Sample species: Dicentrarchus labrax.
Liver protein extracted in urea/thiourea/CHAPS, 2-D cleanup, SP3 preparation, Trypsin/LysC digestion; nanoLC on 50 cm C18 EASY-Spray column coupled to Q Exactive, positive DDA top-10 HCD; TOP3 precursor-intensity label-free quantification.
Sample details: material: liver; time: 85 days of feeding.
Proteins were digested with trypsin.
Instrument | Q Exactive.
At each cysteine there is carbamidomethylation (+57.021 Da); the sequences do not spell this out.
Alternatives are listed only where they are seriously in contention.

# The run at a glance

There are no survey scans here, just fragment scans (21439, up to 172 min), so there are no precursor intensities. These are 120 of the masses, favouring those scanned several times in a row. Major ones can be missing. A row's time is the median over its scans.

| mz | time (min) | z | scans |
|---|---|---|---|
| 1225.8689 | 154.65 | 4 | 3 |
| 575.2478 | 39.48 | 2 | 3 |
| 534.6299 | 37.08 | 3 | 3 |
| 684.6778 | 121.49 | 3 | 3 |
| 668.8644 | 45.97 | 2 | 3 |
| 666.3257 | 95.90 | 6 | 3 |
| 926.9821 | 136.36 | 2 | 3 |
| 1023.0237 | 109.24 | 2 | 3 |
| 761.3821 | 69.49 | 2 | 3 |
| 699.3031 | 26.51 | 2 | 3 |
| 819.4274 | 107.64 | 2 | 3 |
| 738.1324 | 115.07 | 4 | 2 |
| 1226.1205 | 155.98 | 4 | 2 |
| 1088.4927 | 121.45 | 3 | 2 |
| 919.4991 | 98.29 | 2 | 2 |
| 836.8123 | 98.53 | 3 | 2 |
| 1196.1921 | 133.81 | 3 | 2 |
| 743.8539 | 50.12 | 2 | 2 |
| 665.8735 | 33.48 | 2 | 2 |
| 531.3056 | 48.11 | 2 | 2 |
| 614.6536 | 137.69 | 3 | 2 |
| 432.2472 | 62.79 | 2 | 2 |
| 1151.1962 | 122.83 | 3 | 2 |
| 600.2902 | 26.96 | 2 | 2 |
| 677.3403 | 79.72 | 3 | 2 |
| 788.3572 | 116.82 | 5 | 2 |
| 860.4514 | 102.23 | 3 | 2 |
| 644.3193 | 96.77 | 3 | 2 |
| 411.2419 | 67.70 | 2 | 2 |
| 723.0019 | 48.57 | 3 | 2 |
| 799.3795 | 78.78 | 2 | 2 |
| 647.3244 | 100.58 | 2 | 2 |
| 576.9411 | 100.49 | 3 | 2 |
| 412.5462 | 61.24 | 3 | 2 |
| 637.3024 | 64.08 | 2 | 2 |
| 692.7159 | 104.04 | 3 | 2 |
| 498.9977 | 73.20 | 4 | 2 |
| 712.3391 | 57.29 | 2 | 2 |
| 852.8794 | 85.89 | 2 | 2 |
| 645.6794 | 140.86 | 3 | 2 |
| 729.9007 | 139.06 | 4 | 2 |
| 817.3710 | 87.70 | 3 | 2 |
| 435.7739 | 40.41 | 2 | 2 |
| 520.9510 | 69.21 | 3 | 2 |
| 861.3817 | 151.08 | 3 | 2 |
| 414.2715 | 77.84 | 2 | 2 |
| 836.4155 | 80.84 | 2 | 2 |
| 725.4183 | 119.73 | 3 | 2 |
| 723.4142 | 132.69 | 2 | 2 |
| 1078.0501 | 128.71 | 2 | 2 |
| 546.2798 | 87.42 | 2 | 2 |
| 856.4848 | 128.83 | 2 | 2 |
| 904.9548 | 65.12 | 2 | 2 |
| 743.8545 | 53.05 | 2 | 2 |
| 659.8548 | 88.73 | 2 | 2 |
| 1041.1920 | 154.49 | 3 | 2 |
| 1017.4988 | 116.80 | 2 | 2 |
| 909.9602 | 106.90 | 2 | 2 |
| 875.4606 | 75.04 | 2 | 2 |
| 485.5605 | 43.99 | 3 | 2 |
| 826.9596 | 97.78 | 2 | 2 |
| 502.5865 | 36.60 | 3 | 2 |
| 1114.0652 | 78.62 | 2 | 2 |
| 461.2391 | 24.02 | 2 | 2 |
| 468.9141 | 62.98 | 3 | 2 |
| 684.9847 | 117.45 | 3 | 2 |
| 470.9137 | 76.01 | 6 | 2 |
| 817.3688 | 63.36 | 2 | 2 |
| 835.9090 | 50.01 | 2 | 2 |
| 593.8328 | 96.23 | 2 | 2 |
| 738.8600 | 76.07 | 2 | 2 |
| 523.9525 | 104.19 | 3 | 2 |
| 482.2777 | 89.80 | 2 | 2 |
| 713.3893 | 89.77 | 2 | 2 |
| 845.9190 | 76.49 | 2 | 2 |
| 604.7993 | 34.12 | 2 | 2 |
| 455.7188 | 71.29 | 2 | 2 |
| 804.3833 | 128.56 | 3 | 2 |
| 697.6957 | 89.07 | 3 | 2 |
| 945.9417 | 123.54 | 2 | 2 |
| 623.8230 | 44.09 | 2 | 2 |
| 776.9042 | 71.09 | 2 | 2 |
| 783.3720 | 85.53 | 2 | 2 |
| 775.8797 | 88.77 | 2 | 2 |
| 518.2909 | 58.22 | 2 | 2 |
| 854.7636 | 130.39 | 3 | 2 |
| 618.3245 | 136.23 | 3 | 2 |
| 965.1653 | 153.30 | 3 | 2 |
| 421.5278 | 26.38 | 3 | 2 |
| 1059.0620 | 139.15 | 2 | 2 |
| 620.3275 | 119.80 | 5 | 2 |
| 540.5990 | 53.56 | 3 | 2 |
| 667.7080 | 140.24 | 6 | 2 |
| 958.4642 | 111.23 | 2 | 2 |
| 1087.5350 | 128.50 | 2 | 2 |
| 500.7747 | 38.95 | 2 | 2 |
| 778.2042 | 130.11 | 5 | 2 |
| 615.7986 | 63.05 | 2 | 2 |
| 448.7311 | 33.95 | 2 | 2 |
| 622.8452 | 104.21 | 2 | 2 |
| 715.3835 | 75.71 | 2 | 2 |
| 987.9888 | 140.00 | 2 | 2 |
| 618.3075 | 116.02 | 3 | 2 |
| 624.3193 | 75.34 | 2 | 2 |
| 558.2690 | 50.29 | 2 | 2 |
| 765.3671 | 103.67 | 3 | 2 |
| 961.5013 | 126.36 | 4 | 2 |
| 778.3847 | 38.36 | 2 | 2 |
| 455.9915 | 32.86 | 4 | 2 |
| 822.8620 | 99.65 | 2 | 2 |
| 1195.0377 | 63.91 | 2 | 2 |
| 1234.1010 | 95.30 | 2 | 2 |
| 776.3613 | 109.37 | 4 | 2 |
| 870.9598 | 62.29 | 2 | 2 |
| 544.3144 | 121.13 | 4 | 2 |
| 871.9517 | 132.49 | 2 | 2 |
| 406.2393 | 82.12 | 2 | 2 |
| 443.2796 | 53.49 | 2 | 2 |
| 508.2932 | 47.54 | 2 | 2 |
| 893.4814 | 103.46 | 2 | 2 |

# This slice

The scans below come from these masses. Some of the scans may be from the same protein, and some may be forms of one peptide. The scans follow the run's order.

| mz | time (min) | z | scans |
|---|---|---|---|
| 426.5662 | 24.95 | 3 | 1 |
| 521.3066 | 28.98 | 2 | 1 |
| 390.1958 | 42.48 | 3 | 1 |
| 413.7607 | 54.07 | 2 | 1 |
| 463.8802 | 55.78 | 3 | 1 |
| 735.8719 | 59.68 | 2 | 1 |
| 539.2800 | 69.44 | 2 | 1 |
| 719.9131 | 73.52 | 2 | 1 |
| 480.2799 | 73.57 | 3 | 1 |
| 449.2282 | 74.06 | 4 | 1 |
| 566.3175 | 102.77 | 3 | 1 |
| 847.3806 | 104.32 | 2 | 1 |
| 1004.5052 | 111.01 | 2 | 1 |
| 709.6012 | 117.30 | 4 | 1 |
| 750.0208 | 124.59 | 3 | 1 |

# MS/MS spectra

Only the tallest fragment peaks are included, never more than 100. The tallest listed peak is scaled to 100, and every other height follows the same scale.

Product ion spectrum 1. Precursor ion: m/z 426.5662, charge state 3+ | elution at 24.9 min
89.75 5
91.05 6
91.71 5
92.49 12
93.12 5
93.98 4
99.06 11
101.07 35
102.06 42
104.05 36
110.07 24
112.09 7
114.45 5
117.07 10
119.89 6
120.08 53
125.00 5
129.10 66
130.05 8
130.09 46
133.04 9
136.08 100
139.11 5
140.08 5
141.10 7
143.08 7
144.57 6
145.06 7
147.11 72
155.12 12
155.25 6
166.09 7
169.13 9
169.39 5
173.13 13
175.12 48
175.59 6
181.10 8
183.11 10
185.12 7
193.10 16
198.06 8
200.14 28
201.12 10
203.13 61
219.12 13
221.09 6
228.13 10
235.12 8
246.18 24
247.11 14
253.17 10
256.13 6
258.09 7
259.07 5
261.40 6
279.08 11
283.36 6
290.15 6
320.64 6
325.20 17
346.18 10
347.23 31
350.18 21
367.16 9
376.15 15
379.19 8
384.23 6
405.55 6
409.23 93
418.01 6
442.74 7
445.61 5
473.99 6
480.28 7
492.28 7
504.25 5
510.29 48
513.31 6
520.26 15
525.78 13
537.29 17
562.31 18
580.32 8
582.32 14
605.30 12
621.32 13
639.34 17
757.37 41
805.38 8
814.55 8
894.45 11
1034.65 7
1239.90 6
Plausible peptides: {"NLRPGTEYTVK": "99%"}
Identified fragments:
ion	m/z
y1	147.11
y2	246.18
y3	347.23
y4	510.29
y5	639.34
y8	894.45
y9++	525.78
y10++	582.32
b2	228.13
b3	384.23
y1-H2O	129.10
y1-NH3	130.09
y4-H2O	492.28
y5-H2O	621.32
a2	200.14
int(PGT)	256.13
Imm-E	102.06
Imm-R-NH3	112.09
Imm-Y	136.08

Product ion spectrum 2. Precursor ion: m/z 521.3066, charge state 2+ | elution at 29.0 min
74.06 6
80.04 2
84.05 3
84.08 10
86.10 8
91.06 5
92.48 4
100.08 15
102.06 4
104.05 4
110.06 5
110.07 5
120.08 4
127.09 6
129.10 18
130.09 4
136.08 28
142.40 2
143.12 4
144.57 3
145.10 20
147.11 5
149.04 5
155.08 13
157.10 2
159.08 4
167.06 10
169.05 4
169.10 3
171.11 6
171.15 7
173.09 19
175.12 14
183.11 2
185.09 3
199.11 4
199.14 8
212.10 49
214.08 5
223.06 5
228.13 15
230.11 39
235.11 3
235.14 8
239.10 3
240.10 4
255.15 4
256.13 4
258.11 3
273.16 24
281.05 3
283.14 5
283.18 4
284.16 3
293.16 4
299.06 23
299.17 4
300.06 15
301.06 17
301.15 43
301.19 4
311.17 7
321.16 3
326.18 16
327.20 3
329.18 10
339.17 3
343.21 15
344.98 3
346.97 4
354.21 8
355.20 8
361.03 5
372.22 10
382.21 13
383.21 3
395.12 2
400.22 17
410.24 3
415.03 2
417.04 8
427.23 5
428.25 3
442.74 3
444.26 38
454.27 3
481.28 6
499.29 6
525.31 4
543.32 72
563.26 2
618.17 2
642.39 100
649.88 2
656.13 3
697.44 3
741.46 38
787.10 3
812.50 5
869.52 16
Plausible peptides: {"ATGAVVVTPAR": "99%"}
Identified fragments:
ion	m/z
y1	175.12
y3	343.21
y4	444.26
y5	543.32
y6	642.39
y7	741.46
y8	812.50
y9	869.52
b2	173.09
b3	230.11
b4	301.15
b5	400.22
b6	499.29
y3-NH3	326.18
y4-NH3	427.23
y5-H2O	525.31
b2-H2O	155.08
b3-H2O	212.10
b4-H2O	283.14
b5-H2O	382.21
b6-H2O	481.28
a2	145.10
a4	273.16
a5	372.22
int(AV-CO)	143.12
int(TG)	159.08
int(PA)	169.10
int(AV)	171.11
int(VV-CO)	171.15
int(TP)	199.11
int(VV)	199.14
int(GAV)	228.13
int(GAVV)	327.20
int(TGAV)	329.18
Imm-T	74.06

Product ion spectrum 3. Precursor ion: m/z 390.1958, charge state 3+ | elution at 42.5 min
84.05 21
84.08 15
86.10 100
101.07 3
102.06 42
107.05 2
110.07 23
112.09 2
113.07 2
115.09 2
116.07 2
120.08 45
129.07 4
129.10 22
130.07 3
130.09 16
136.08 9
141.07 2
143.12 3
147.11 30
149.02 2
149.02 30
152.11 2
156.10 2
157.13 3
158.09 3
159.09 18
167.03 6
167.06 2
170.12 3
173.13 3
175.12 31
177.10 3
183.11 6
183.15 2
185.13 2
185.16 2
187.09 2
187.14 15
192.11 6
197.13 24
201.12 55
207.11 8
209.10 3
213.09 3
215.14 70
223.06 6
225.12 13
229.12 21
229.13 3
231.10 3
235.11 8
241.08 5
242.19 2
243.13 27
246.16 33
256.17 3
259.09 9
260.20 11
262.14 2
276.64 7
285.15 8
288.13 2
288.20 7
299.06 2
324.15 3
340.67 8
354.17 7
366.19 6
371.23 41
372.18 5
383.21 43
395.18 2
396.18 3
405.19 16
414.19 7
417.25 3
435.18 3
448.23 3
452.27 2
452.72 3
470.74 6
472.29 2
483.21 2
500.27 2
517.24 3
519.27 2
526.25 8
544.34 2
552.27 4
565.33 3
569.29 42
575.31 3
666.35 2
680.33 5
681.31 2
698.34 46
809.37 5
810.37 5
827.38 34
Plausible peptides: {"VELEEWHAR": "99%"}
Identified fragments:
ion	m/z
y1	175.12
y2	246.16
y3	383.21
y3++	192.11
y4	569.29
y4++	285.15
y5	698.34
y6	827.38
y6++	414.19
y7++	470.74
b2	229.12
y1-NH3	158.09
y2-NH3	229.13
y3-NH3	366.19
y4-NH3	552.27
y4-NH3++	276.64
y5-H2O	680.33
y5-NH3	681.31
y5-H2O++	340.67
y6-H2O	809.37
y6-H2O++	405.19
y8-H2O++	526.25
a2	201.12
int(HA)	209.10
int(EL-CO)	215.14
int(EL-H2O)	225.12
int(EE-CO)	231.10
int(EE-H2O)	241.08
int(EL)	243.13
int(EE)	259.09
int(WH)	324.15
int(ELE-H2O)	354.17
int(ELE)	372.18
int(WHA)	395.18
Imm-E-H2O	84.05
Imm-L/I	86.10
Imm-E	102.06
Imm-H	110.07
Imm-R-NH3	112.09
Imm-W	159.09
y6-H2O 13C	810.37

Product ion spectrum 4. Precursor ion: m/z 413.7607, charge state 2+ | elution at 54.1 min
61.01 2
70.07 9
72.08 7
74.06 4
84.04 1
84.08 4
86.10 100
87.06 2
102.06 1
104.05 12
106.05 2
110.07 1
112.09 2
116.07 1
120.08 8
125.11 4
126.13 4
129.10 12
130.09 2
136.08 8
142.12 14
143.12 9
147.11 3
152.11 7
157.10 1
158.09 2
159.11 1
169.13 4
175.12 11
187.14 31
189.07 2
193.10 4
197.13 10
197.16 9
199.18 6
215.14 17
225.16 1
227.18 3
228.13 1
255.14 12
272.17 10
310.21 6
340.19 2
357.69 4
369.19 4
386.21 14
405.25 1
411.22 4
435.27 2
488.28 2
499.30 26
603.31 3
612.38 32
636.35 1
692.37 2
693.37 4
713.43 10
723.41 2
Plausible peptides: {"LTLLNPR": "99%"}
Identified fragments:
ion	m/z
y1	175.12
y2	272.17
y3	386.21
y4	499.30
y5	612.38
y6	713.43
b2	215.14
y1-NH3	158.09
y2-NH3	255.14
y3-NH3	369.19
b2-H2O	197.13
b3-H2O	310.21
a2	187.14
int(LL-CO)	199.18
int(LL)	227.18
int(LN)	228.13
Imm-P	70.07
Imm-T	74.06
Imm-L/I	86.10
Imm-N	87.06
Imm-R-NH3	112.09

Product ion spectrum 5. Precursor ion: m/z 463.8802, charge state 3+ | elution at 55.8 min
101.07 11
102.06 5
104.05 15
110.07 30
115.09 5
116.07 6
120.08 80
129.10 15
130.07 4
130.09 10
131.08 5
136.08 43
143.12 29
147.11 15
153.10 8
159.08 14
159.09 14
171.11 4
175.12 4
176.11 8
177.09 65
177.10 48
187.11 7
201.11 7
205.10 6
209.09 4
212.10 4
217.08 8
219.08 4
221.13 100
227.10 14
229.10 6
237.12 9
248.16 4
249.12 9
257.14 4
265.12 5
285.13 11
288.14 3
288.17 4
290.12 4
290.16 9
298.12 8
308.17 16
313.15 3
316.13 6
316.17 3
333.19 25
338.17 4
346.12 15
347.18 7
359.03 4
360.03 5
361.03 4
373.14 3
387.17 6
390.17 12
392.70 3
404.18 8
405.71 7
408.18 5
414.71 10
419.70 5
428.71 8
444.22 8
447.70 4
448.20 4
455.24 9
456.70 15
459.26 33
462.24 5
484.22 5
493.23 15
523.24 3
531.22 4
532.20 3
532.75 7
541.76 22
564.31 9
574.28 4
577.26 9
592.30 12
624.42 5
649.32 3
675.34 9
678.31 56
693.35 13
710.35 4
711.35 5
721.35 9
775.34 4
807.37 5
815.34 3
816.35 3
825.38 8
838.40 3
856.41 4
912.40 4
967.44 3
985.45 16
Plausible peptides: {"GIHFHTYEPMSA": "99%"}
Identified fragments:
ion	m/z
y2	177.09
b2	171.11
b3	308.17
b4	455.24
b5	592.30
b6	693.35
b6++	347.18
b7	856.41
b7++	428.71
b8	985.45
b8++	493.23
b9++	541.76
y2-H2O	159.08
y3-H2O	290.12
y4-H2O	387.17
b2-H2O	153.10
b3-H2O	290.16
b5-H2O	574.28
b6-H2O	675.34
b6-H2O++	338.17
b7-H2O	838.40
b7-H2O++	419.70
b8-H2O	967.44
b8-H2O++	484.22
b9-H2O++	532.75
a2	143.12
a5	564.31
int(PM-CO)	201.11
int(EP-H2O)	209.09
int(MS)	219.08
int(EP)	227.10
int(PM)	229.10
int(TY-CO)	237.12
int(HF-CO)	257.14
int(TY)	265.12
int(HF)	285.13
int(PMS-H2O)	298.12
int(PMS)	316.13
int(YEP)	390.17
int(HFHT)	523.24
int(HTYE)	531.22
Imm-E	102.06
Imm-M	104.05
Imm-H	110.07
Imm-F	120.08
Imm-Y	136.08

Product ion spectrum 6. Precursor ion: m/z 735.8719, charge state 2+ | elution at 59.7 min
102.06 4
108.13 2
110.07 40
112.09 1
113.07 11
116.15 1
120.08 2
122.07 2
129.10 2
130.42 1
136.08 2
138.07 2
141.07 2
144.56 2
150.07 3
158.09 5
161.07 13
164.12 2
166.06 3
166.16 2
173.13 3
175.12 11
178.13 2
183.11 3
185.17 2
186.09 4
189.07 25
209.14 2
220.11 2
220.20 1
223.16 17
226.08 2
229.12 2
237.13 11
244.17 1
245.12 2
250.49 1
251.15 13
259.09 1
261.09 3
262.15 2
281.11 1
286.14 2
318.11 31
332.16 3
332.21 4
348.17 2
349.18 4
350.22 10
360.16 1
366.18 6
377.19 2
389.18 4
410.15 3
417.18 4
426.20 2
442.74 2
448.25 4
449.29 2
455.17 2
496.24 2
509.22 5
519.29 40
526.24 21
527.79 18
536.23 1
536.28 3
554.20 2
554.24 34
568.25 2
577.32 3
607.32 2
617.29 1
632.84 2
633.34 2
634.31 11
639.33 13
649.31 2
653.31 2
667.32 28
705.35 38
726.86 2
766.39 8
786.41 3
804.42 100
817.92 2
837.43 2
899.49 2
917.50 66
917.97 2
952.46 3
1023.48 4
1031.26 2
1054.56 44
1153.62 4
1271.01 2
Plausible peptides: {"GMEVHIVADAVSSR": "99%"}
Identified fragments:
ion	m/z
y1	175.12
y2	262.15
y3	349.18
y4	448.25
y5	519.29
y6	634.31
y7	705.35
y8	804.42
y9	917.50
y10	1054.56
y10++	527.79
y11	1153.62
y11++	577.32
b2	189.07
b3	318.11
b4	417.18
b5	554.24
b6	667.32
b7	766.39
b8	837.43
b9	952.46
b10	1023.48
y1-NH3	158.09
y2-NH3	245.12
y3-NH3	332.16
y6-NH3	617.29
y8-H2O	786.41
y9-H2O	899.49
y12-H2O++	632.84
b5-H2O	536.23
b6-H2O	649.31
a2	161.07
a4	389.18
a5	526.24
a6	639.33
prec-H2O++	726.86
int(VH-CO)	209.14
int(HI-CO)	223.16
int(EV)	229.12
int(VH)	237.13
int(HI)	251.15
int(ME)	261.09
int(VAD)	286.14
int(EVH-H2O)	348.17
int(VHI)	350.22
int(MEV)	360.16
int(EVH)	366.18
int(VHIV)	449.29
Imm-E	102.06
Imm-H	110.07
Imm-R-NH3	112.09
y12-H2O++ 13C	633.34

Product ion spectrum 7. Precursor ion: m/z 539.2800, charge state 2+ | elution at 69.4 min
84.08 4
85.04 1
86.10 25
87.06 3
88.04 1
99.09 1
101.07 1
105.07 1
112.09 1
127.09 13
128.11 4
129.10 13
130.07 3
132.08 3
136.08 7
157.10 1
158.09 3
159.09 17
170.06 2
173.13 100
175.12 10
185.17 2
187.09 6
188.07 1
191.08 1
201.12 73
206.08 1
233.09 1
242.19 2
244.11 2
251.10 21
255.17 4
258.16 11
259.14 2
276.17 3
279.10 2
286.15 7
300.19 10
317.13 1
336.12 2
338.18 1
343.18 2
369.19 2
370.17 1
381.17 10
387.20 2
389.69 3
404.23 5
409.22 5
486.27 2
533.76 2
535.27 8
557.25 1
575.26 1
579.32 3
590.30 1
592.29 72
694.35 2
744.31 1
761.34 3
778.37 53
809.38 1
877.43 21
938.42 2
Plausible peptides: {"SIVWGMQTR": "99%"}
Identified fragments:
ion	m/z
y1	175.12
y2	276.17
y3	404.23
y4	535.27
y5	592.29
y6	778.37
y6++	389.69
y7	877.43
b2	201.12
b3	300.19
b4	486.27
y1-NH3	158.09
y2-NH3	259.14
y3-NH3	387.20
y5-NH3	575.26
y6-NH3	761.34
y6-NH3++	381.17
a2	173.13
int(WG)	244.11
int(VW-CO)	258.16
int(VW)	286.15
int(GMQ)	317.13
int(VWG)	343.18
Imm-L/I	86.10
Imm-Q	101.07
Imm-R-NH3	112.09
Imm-W	159.09

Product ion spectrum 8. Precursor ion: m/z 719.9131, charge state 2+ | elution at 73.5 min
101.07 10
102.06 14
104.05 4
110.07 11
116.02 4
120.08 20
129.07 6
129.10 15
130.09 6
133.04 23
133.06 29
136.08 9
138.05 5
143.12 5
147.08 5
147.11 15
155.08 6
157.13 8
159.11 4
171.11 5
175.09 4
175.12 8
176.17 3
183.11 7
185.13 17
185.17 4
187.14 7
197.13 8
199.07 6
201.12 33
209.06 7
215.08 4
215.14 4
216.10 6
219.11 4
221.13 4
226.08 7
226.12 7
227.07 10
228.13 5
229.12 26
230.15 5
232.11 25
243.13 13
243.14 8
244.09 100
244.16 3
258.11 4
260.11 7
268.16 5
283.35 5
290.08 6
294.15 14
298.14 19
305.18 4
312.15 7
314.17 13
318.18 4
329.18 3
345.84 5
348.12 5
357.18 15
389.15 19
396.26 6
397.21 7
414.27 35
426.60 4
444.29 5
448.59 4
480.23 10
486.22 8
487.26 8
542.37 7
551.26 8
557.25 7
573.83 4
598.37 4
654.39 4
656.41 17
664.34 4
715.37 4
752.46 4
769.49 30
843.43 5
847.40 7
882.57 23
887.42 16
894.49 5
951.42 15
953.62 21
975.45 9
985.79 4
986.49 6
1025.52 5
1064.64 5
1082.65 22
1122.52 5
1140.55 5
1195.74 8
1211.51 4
Plausible peptides: {"DQIEAILNKPGLK": "90%"}
Identified fragments:
ion	m/z
y1	147.11
y4	414.27
y5	542.37
y6	656.41
y7	769.49
y8	882.57
y9	953.62
y10	1082.65
y11	1195.74
y11++	598.37
b2	244.09
b3	357.18
b4	486.22
b5	557.25
y1-H2O	129.10
y1-NH3	130.09
y4-H2O	396.26
y7-NH3	752.46
y10-H2O	1064.64
b2-H2O	226.08
b2-NH3	227.07
a2	216.10
a3	329.18
int(PGL)	268.16
int(IEA)	314.17
Imm-Q	101.07
Imm-E	102.06
Another precursor seems to contribute: VECVGDDIAWM(+15.99)K (2+, m/z 719.82): b2 229.12, y2 294.15, b3 389.15, y3 480.23, y4 551.26, y5 664.34, y8 951.42

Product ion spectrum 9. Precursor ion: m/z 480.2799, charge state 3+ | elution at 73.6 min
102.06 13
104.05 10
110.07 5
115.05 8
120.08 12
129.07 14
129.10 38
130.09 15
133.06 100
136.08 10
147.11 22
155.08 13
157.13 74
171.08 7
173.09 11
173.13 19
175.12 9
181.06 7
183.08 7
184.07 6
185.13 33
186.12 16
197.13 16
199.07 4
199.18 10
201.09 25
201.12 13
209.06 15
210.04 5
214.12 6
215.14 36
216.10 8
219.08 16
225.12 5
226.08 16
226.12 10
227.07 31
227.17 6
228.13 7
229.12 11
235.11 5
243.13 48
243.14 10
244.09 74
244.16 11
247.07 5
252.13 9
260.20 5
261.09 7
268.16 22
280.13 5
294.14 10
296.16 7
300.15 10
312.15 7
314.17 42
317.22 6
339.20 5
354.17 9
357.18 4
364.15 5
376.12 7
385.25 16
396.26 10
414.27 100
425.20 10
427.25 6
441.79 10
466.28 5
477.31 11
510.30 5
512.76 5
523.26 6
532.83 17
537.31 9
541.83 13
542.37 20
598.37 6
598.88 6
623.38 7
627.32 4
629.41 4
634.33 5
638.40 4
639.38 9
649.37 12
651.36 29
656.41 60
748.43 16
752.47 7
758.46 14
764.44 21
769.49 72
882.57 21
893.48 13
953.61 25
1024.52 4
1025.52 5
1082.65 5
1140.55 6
The same neutral mass as scan 8, at another charge and at about the same time. The peaks in common include scan 8's y4, y5, y6, y7, y8, y9, y10 and y11++.
Plausible peptides: {"DQIEAILNKPGLK": "99%"}
Identified fragments:
ion	m/z
y1	147.11
y2	260.20
y3	317.22
y4	414.27
y5	542.37
y6	656.41
y7	769.49
y7++	385.25
y8	882.57
y8++	441.79
y9	953.61
y9++	477.31
y10	1082.65
y10++	541.83
y11++	598.37
b2	244.09
b3	357.18
y1-H2O	129.10
y1-NH3	130.09
y4-H2O	396.26
y6-NH3	639.38
y7-NH3	752.47
y10-H2O++	532.83
b2-H2O	226.08
b2-NH3	227.07
a2	216.10
int(PGL)	268.16
int(IEA-H2O)	296.16
int(IEA)	314.17
int(IEAI)	427.25
Imm-E	102.06
y11++ 13C	598.88
Another precursor seems to contribute: LALDMEINAYRK (3+, m/z 479.59): b2 185.13, y3 466.28, y4 537.31, y5 651.36, y6 764.44, y7 893.48, y8 1024.52

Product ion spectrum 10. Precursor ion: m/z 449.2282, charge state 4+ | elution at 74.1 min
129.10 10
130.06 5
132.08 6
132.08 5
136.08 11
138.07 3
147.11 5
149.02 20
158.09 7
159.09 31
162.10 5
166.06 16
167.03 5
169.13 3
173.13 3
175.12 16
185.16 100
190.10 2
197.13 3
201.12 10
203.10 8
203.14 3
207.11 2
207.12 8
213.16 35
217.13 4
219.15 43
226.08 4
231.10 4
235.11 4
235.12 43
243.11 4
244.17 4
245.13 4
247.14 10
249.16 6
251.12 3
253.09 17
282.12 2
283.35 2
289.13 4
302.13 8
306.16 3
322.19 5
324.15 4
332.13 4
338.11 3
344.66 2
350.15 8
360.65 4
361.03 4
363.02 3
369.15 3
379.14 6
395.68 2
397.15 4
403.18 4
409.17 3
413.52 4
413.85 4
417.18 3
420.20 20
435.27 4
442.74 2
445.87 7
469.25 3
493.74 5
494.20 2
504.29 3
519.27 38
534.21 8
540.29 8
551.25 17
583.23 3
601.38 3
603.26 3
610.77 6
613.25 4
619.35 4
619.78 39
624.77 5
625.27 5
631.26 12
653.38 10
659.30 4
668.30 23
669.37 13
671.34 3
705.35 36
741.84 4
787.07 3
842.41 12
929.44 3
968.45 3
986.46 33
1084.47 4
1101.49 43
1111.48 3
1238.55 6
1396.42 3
Plausible peptides: {"VLVFPHDGSHWVNMR": "99%"}
Identified fragments:
ion	m/z
y1	175.12
y2	306.16
y3	420.20
y4	519.27
y5	705.35
y6	842.41
y7	929.44
y8	986.46
y8++	493.74
y9	1101.49
y9++	551.25
y10	1238.55
y10++	619.78
y10+++	413.52
y11++	668.30
y11+++	445.87
y12++	741.84
b2	213.16
y1-NH3	158.09
y2-NH3	289.13
y3-NH3	403.18
y5-NH3++	344.66
y8-H2O	968.45
y10-H2O++	610.77
y11-H2O++	659.30
a2	185.16
int(PH-CO)	207.12
int(FP-CO)	217.13
int(VF-CO)	219.15
int(PH)	235.12
int(FP)	245.13
int(VF)	247.14
int(HD)	253.09
int(GSH)	282.12
int(HW)	324.15
int(PHD)	350.15
int(HDGS)	397.15
int(PHDGS)	494.20
int(PHDGSH)	631.26
Imm-W	159.09
y10+++ 13C	413.85

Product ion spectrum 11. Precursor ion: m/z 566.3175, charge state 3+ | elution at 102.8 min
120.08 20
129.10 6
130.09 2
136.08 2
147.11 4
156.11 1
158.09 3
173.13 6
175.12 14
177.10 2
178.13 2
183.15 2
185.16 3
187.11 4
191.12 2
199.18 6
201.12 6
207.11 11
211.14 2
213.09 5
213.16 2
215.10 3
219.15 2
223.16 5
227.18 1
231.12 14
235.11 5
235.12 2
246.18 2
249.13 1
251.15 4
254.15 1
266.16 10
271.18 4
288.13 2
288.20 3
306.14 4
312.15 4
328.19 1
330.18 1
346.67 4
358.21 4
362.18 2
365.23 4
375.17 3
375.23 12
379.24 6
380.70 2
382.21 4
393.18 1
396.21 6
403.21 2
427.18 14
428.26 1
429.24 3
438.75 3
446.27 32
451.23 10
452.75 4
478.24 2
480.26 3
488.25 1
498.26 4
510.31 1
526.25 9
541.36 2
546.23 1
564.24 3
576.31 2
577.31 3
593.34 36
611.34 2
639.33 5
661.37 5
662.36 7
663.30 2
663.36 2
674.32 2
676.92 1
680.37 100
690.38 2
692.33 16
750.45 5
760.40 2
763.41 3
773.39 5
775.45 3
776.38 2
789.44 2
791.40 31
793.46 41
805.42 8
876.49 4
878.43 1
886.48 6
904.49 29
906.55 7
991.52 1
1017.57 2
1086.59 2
Plausible peptides: {"KHPDVDVLISFASLR": "99%"}
Identified fragments:
ion	m/z
y1	175.12
y2	288.20
y3	375.23
y4	446.27
y5	593.34
y6	680.37
y7	793.46
b2	266.16
b4	478.24
b5	577.31
b6	692.33
b6++	346.67
b7	791.40
b7++	396.21
b8	904.49
b8++	452.75
b9	1017.57
y1-NH3	158.09
y2-NH3	271.18
y3-NH3	358.21
y4-H2O	428.26
y4-NH3	429.24
y5-NH3	576.31
y6-H2O	662.36
y7-H2O	775.45
b2-NH3	249.13
b6-H2O	674.32
b7-H2O	773.39
b8-H2O	886.48
b10-H2O	1086.59
a7	763.41
a8	876.49
int(IS-CO)	173.13
int(VL-CO)	185.16
int(DV-CO)	187.11
int(LI-CO)	199.18
int(IS)	201.12
int(SF-CO)	207.11
int(PD)	213.09
int(VL)	213.16
int(DV)	215.10
int(LI)	227.18
int(SF)	235.11
int(HP)	235.12
int(SFA-H2O)	288.13
int(SFA)	306.14
int(PDV)	312.15
int(DVL)	328.19
int(SFAS)	393.18
int(PDVD)	427.18
int(PDVDV)	526.25
int(PDVDVL)	639.33
Imm-F	120.08

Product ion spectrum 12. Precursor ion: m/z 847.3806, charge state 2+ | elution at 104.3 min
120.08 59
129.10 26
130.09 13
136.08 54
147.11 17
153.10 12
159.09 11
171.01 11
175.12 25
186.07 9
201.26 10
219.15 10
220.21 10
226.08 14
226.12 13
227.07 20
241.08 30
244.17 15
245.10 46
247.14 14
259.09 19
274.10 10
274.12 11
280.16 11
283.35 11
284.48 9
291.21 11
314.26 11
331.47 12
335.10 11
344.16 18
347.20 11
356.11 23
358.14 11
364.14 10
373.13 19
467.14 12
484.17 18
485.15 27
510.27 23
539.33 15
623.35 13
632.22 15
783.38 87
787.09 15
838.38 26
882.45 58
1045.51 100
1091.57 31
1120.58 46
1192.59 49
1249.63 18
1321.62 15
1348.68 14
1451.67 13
Plausible peptides: {"QDEEFYVCIYATR": "99%"}
Identified fragments:
ion	m/z
y1	175.12
y3	347.20
y4	510.27
y5	623.35
y6	783.38
y7	882.45
y8	1045.51
y9	1192.59
y10	1321.62
b3	373.13
b2-H2O	226.08
b2-NH3	227.07
b3-NH3	356.11
b4-H2O	484.17
b4-NH3	485.15
b5-NH3	632.22
prec-H2O++	838.38
int(EE-H2O)	241.08
int(EE)	259.09
int(CI)	274.12
Imm-F	120.08
Imm-Y	136.08

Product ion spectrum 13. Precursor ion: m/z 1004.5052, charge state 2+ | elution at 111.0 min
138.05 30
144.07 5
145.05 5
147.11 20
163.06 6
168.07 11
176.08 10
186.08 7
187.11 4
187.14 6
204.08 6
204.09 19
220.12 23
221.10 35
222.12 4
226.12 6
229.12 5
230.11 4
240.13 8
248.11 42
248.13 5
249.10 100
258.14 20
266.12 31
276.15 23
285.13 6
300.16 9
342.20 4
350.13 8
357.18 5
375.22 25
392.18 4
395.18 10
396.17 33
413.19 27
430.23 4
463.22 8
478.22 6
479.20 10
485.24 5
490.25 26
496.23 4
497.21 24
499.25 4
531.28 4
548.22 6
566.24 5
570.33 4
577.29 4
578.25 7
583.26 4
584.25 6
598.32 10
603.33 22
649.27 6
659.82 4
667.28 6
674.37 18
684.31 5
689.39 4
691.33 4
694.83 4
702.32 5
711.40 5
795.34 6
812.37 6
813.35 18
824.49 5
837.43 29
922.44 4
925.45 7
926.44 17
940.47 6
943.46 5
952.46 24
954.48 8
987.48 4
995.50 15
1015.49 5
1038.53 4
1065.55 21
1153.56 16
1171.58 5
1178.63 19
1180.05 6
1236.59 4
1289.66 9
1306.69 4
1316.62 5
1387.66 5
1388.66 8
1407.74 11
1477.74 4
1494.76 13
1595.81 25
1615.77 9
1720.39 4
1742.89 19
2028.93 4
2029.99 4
Plausible peptides: {"QHFTSTQLLDYALDVEK": "99%"}
Identified fragments:
ion	m/z
y1	147.11
y2	276.15
y3	375.22
y4	490.25
y5	603.33
y6	674.37
y7	837.43
y8	952.46
y9	1065.55
y10	1178.63
y11	1306.69
y12	1407.74
y13	1494.76
y14	1595.81
y15	1742.89
y16++	940.47
b2	266.12
b3	413.19
b6	702.32
b8	943.46
b10	1171.58
y2-H2O	258.14
y11-NH3	1289.66
y13-NH3	1477.74
b2-H2O	248.11
b2-NH3	249.10
b3-H2O	395.18
b3-NH3	396.17
b4-H2O	496.23
b4-NH3	497.21
b5-H2O	583.26
b5-NH3	584.25
b6-H2O	684.31
b7-H2O	812.37
b7-NH3	813.35
b8-H2O	925.45
b8-NH3	926.44
b9-H2O	1038.53
b10-H2O	1153.56
b10-H2O++	577.29
b11-H2O	1316.62
b12-H2O	1387.66
b12-NH3++	694.83
b14-H2O	1615.77
b16-H2O++	922.44
prec-H2O++	995.50
int(LD)	229.12
int(TQ)	230.11
int(HF)	285.13
int(ALD)	300.16
int(LLD)	342.20
int(DYA)	350.13
int(LDY)	392.18
int(STQL)	430.23
int(LDYA)	463.22

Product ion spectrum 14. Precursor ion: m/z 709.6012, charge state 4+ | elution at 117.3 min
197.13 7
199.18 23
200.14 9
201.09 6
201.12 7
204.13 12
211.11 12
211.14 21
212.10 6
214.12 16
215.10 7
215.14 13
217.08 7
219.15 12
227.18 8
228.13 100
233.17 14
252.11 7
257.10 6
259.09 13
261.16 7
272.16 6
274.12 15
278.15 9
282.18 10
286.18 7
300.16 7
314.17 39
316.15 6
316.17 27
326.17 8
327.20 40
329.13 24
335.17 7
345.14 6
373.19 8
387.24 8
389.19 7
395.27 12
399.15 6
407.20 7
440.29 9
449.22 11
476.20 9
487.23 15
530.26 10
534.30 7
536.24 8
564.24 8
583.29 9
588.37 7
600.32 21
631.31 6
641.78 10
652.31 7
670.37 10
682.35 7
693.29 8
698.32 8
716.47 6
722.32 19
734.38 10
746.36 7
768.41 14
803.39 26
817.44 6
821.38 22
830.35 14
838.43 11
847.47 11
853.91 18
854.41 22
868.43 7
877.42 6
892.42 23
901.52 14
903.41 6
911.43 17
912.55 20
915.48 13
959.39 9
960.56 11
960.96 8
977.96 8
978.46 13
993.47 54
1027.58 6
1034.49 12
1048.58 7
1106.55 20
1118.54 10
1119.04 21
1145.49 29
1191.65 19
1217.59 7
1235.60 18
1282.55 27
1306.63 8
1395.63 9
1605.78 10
Plausible peptides: {"INVLCPAFVDTPLLHSVEHEDNMGK": "99%"}
Identified fragments:
ion	m/z
y2	204.13
y3	335.17
y4	449.22
y5	564.24
y6	693.29
y7	830.35
y8	959.39
y10	1145.49
y11	1282.55
y11++	641.78
y12	1395.63
y12++	698.32
y14	1605.78
y14++	803.39
y15++	853.91
y16++	911.43
y17++	960.96
y18++	1034.49
y20++	1118.54
b2	228.13
b3	327.20
b4	440.29
b5	600.32
b7	768.41
b8	915.48
b2-NH3	211.11
b5-NH3	583.29
a2	200.14
int(VDT)	316.15
int(PAF)	316.17
int(CPA)	329.13
int(VLC)	373.19
int(CPAF)	476.20
int(NVLC)	487.23
int(PAFVD)	530.26
int(PAFVDT)	631.31
y15++ 13C	854.41
y20++ 13C	1119.04

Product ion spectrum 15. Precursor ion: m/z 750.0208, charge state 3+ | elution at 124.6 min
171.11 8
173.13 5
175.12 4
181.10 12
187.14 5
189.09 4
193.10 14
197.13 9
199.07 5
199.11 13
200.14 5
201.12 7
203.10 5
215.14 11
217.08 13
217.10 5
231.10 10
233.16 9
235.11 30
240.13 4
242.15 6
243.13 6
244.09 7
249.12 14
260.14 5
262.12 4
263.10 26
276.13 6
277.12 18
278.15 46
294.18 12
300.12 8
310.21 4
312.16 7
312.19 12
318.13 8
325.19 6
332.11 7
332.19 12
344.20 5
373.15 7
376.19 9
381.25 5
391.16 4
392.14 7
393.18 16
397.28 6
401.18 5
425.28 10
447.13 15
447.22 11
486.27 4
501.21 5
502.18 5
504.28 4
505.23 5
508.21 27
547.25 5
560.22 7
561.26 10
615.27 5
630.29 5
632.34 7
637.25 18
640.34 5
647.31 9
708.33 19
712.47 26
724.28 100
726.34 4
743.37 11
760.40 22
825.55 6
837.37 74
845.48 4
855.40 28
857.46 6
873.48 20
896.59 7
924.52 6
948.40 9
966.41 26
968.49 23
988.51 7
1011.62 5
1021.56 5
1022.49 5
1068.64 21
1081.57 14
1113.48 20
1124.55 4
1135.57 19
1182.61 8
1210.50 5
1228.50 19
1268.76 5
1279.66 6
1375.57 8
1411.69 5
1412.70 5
Plausible peptides: {"IKENFQLFDFELSEDDMK": "99%"}
Identified fragments:
ion	m/z
y2	278.15
y3	393.18
y4	508.21
y5	637.25
y6	724.28
y7	837.37
y8	966.41
y9	1113.48
y10	1228.50
y11	1375.57
b5	632.34
b6	760.40
b7	873.48
b9	1135.57
b11	1411.69
y2-H2O	260.14
y8-H2O	948.40
y10-H2O	1210.50
b6-NH3	743.37
a7	845.48
int(SED)	332.11
int(ENF-H2O)	373.15
int(LFD)	376.19
int(ENF)	391.16
int(DFE)	392.14
int(SEDD)	447.13
int(DFEL)	505.23
b11 13C	1412.70

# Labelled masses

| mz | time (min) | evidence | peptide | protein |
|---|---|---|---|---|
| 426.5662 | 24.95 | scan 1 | NLRPGTEYTVK | fn1b |
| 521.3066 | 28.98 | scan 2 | ATGAVVVTPAR | fn1b |
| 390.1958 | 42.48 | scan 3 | VELEEWHAR | clta |
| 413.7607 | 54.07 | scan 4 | LTLLNPR | ATP-citrate synthase (A0A8C4HXR0) |
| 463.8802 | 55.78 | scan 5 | GIHFHTYEPMSA | hpgd |
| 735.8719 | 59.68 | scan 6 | GMEVHIVADAVSSR | Isochorismatase domain containing 2 (A0A8C4DFE2) |
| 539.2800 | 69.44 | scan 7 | SIVWGMQTR | ATP-citrate synthase (A0A8C4HXR0) |
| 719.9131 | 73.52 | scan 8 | DQIEAILNKPGLK | aldose reductase (A0A8C4I0I2) |
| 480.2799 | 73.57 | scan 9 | DQIEAILNKPGLK | aldose reductase (A0A8C4I0I2) |
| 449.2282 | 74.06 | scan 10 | VLVFPHDGSHWVNMR | UDP-glucuronosyltransferase (A0A8C4EUV5) |
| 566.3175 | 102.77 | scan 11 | KHPDVDVLISFASLR | ATP-citrate synthase (A0A8C4HXR0) |
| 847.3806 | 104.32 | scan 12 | QDEEFYVCIYATR | ATP-citrate synthase (A0A8C4HXR0) |
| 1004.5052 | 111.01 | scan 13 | QHFTSTQLLDYALDVEK | ATP-citrate synthase (A0A8C4HXR0) |
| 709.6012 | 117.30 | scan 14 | INVLCPAFVDTPLLHSVEHEDNMGK | hpgd |
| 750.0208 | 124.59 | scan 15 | IKENFQLFDFELSEDDMK | aldose reductase (A0A8C4I0I2) |

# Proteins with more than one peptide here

- Scans 1 and 2: 2 peptides of Fibronectin (fn1b, A0A8C4HY70). These scans cover residues 275-285 and 1682-1692 of its 2368 residues.
- Scans 4, 7, 11, 12 and 13: 5 peptides of ATP-citrate synthase (A0A8C4HXR0). These scans cover residues 115-127, 266-272, 516-524, 579-593 and 1013-1029 of its 1118 residues.
- Scans 5 and 14: 2 peptides of 15-hydroxyprostaglandin dehydrogenase [NAD(+)] (hpgd, A0A8P4K058). These scans cover residues 178-202 and 250-261 of its 261 residues.
- Scans 8, 9 and 15: 2 peptides of aldose reductase (LOC127359132, A0A8C4I0I2). These scans cover residues 165-177 and 270-287 of its 319 residues.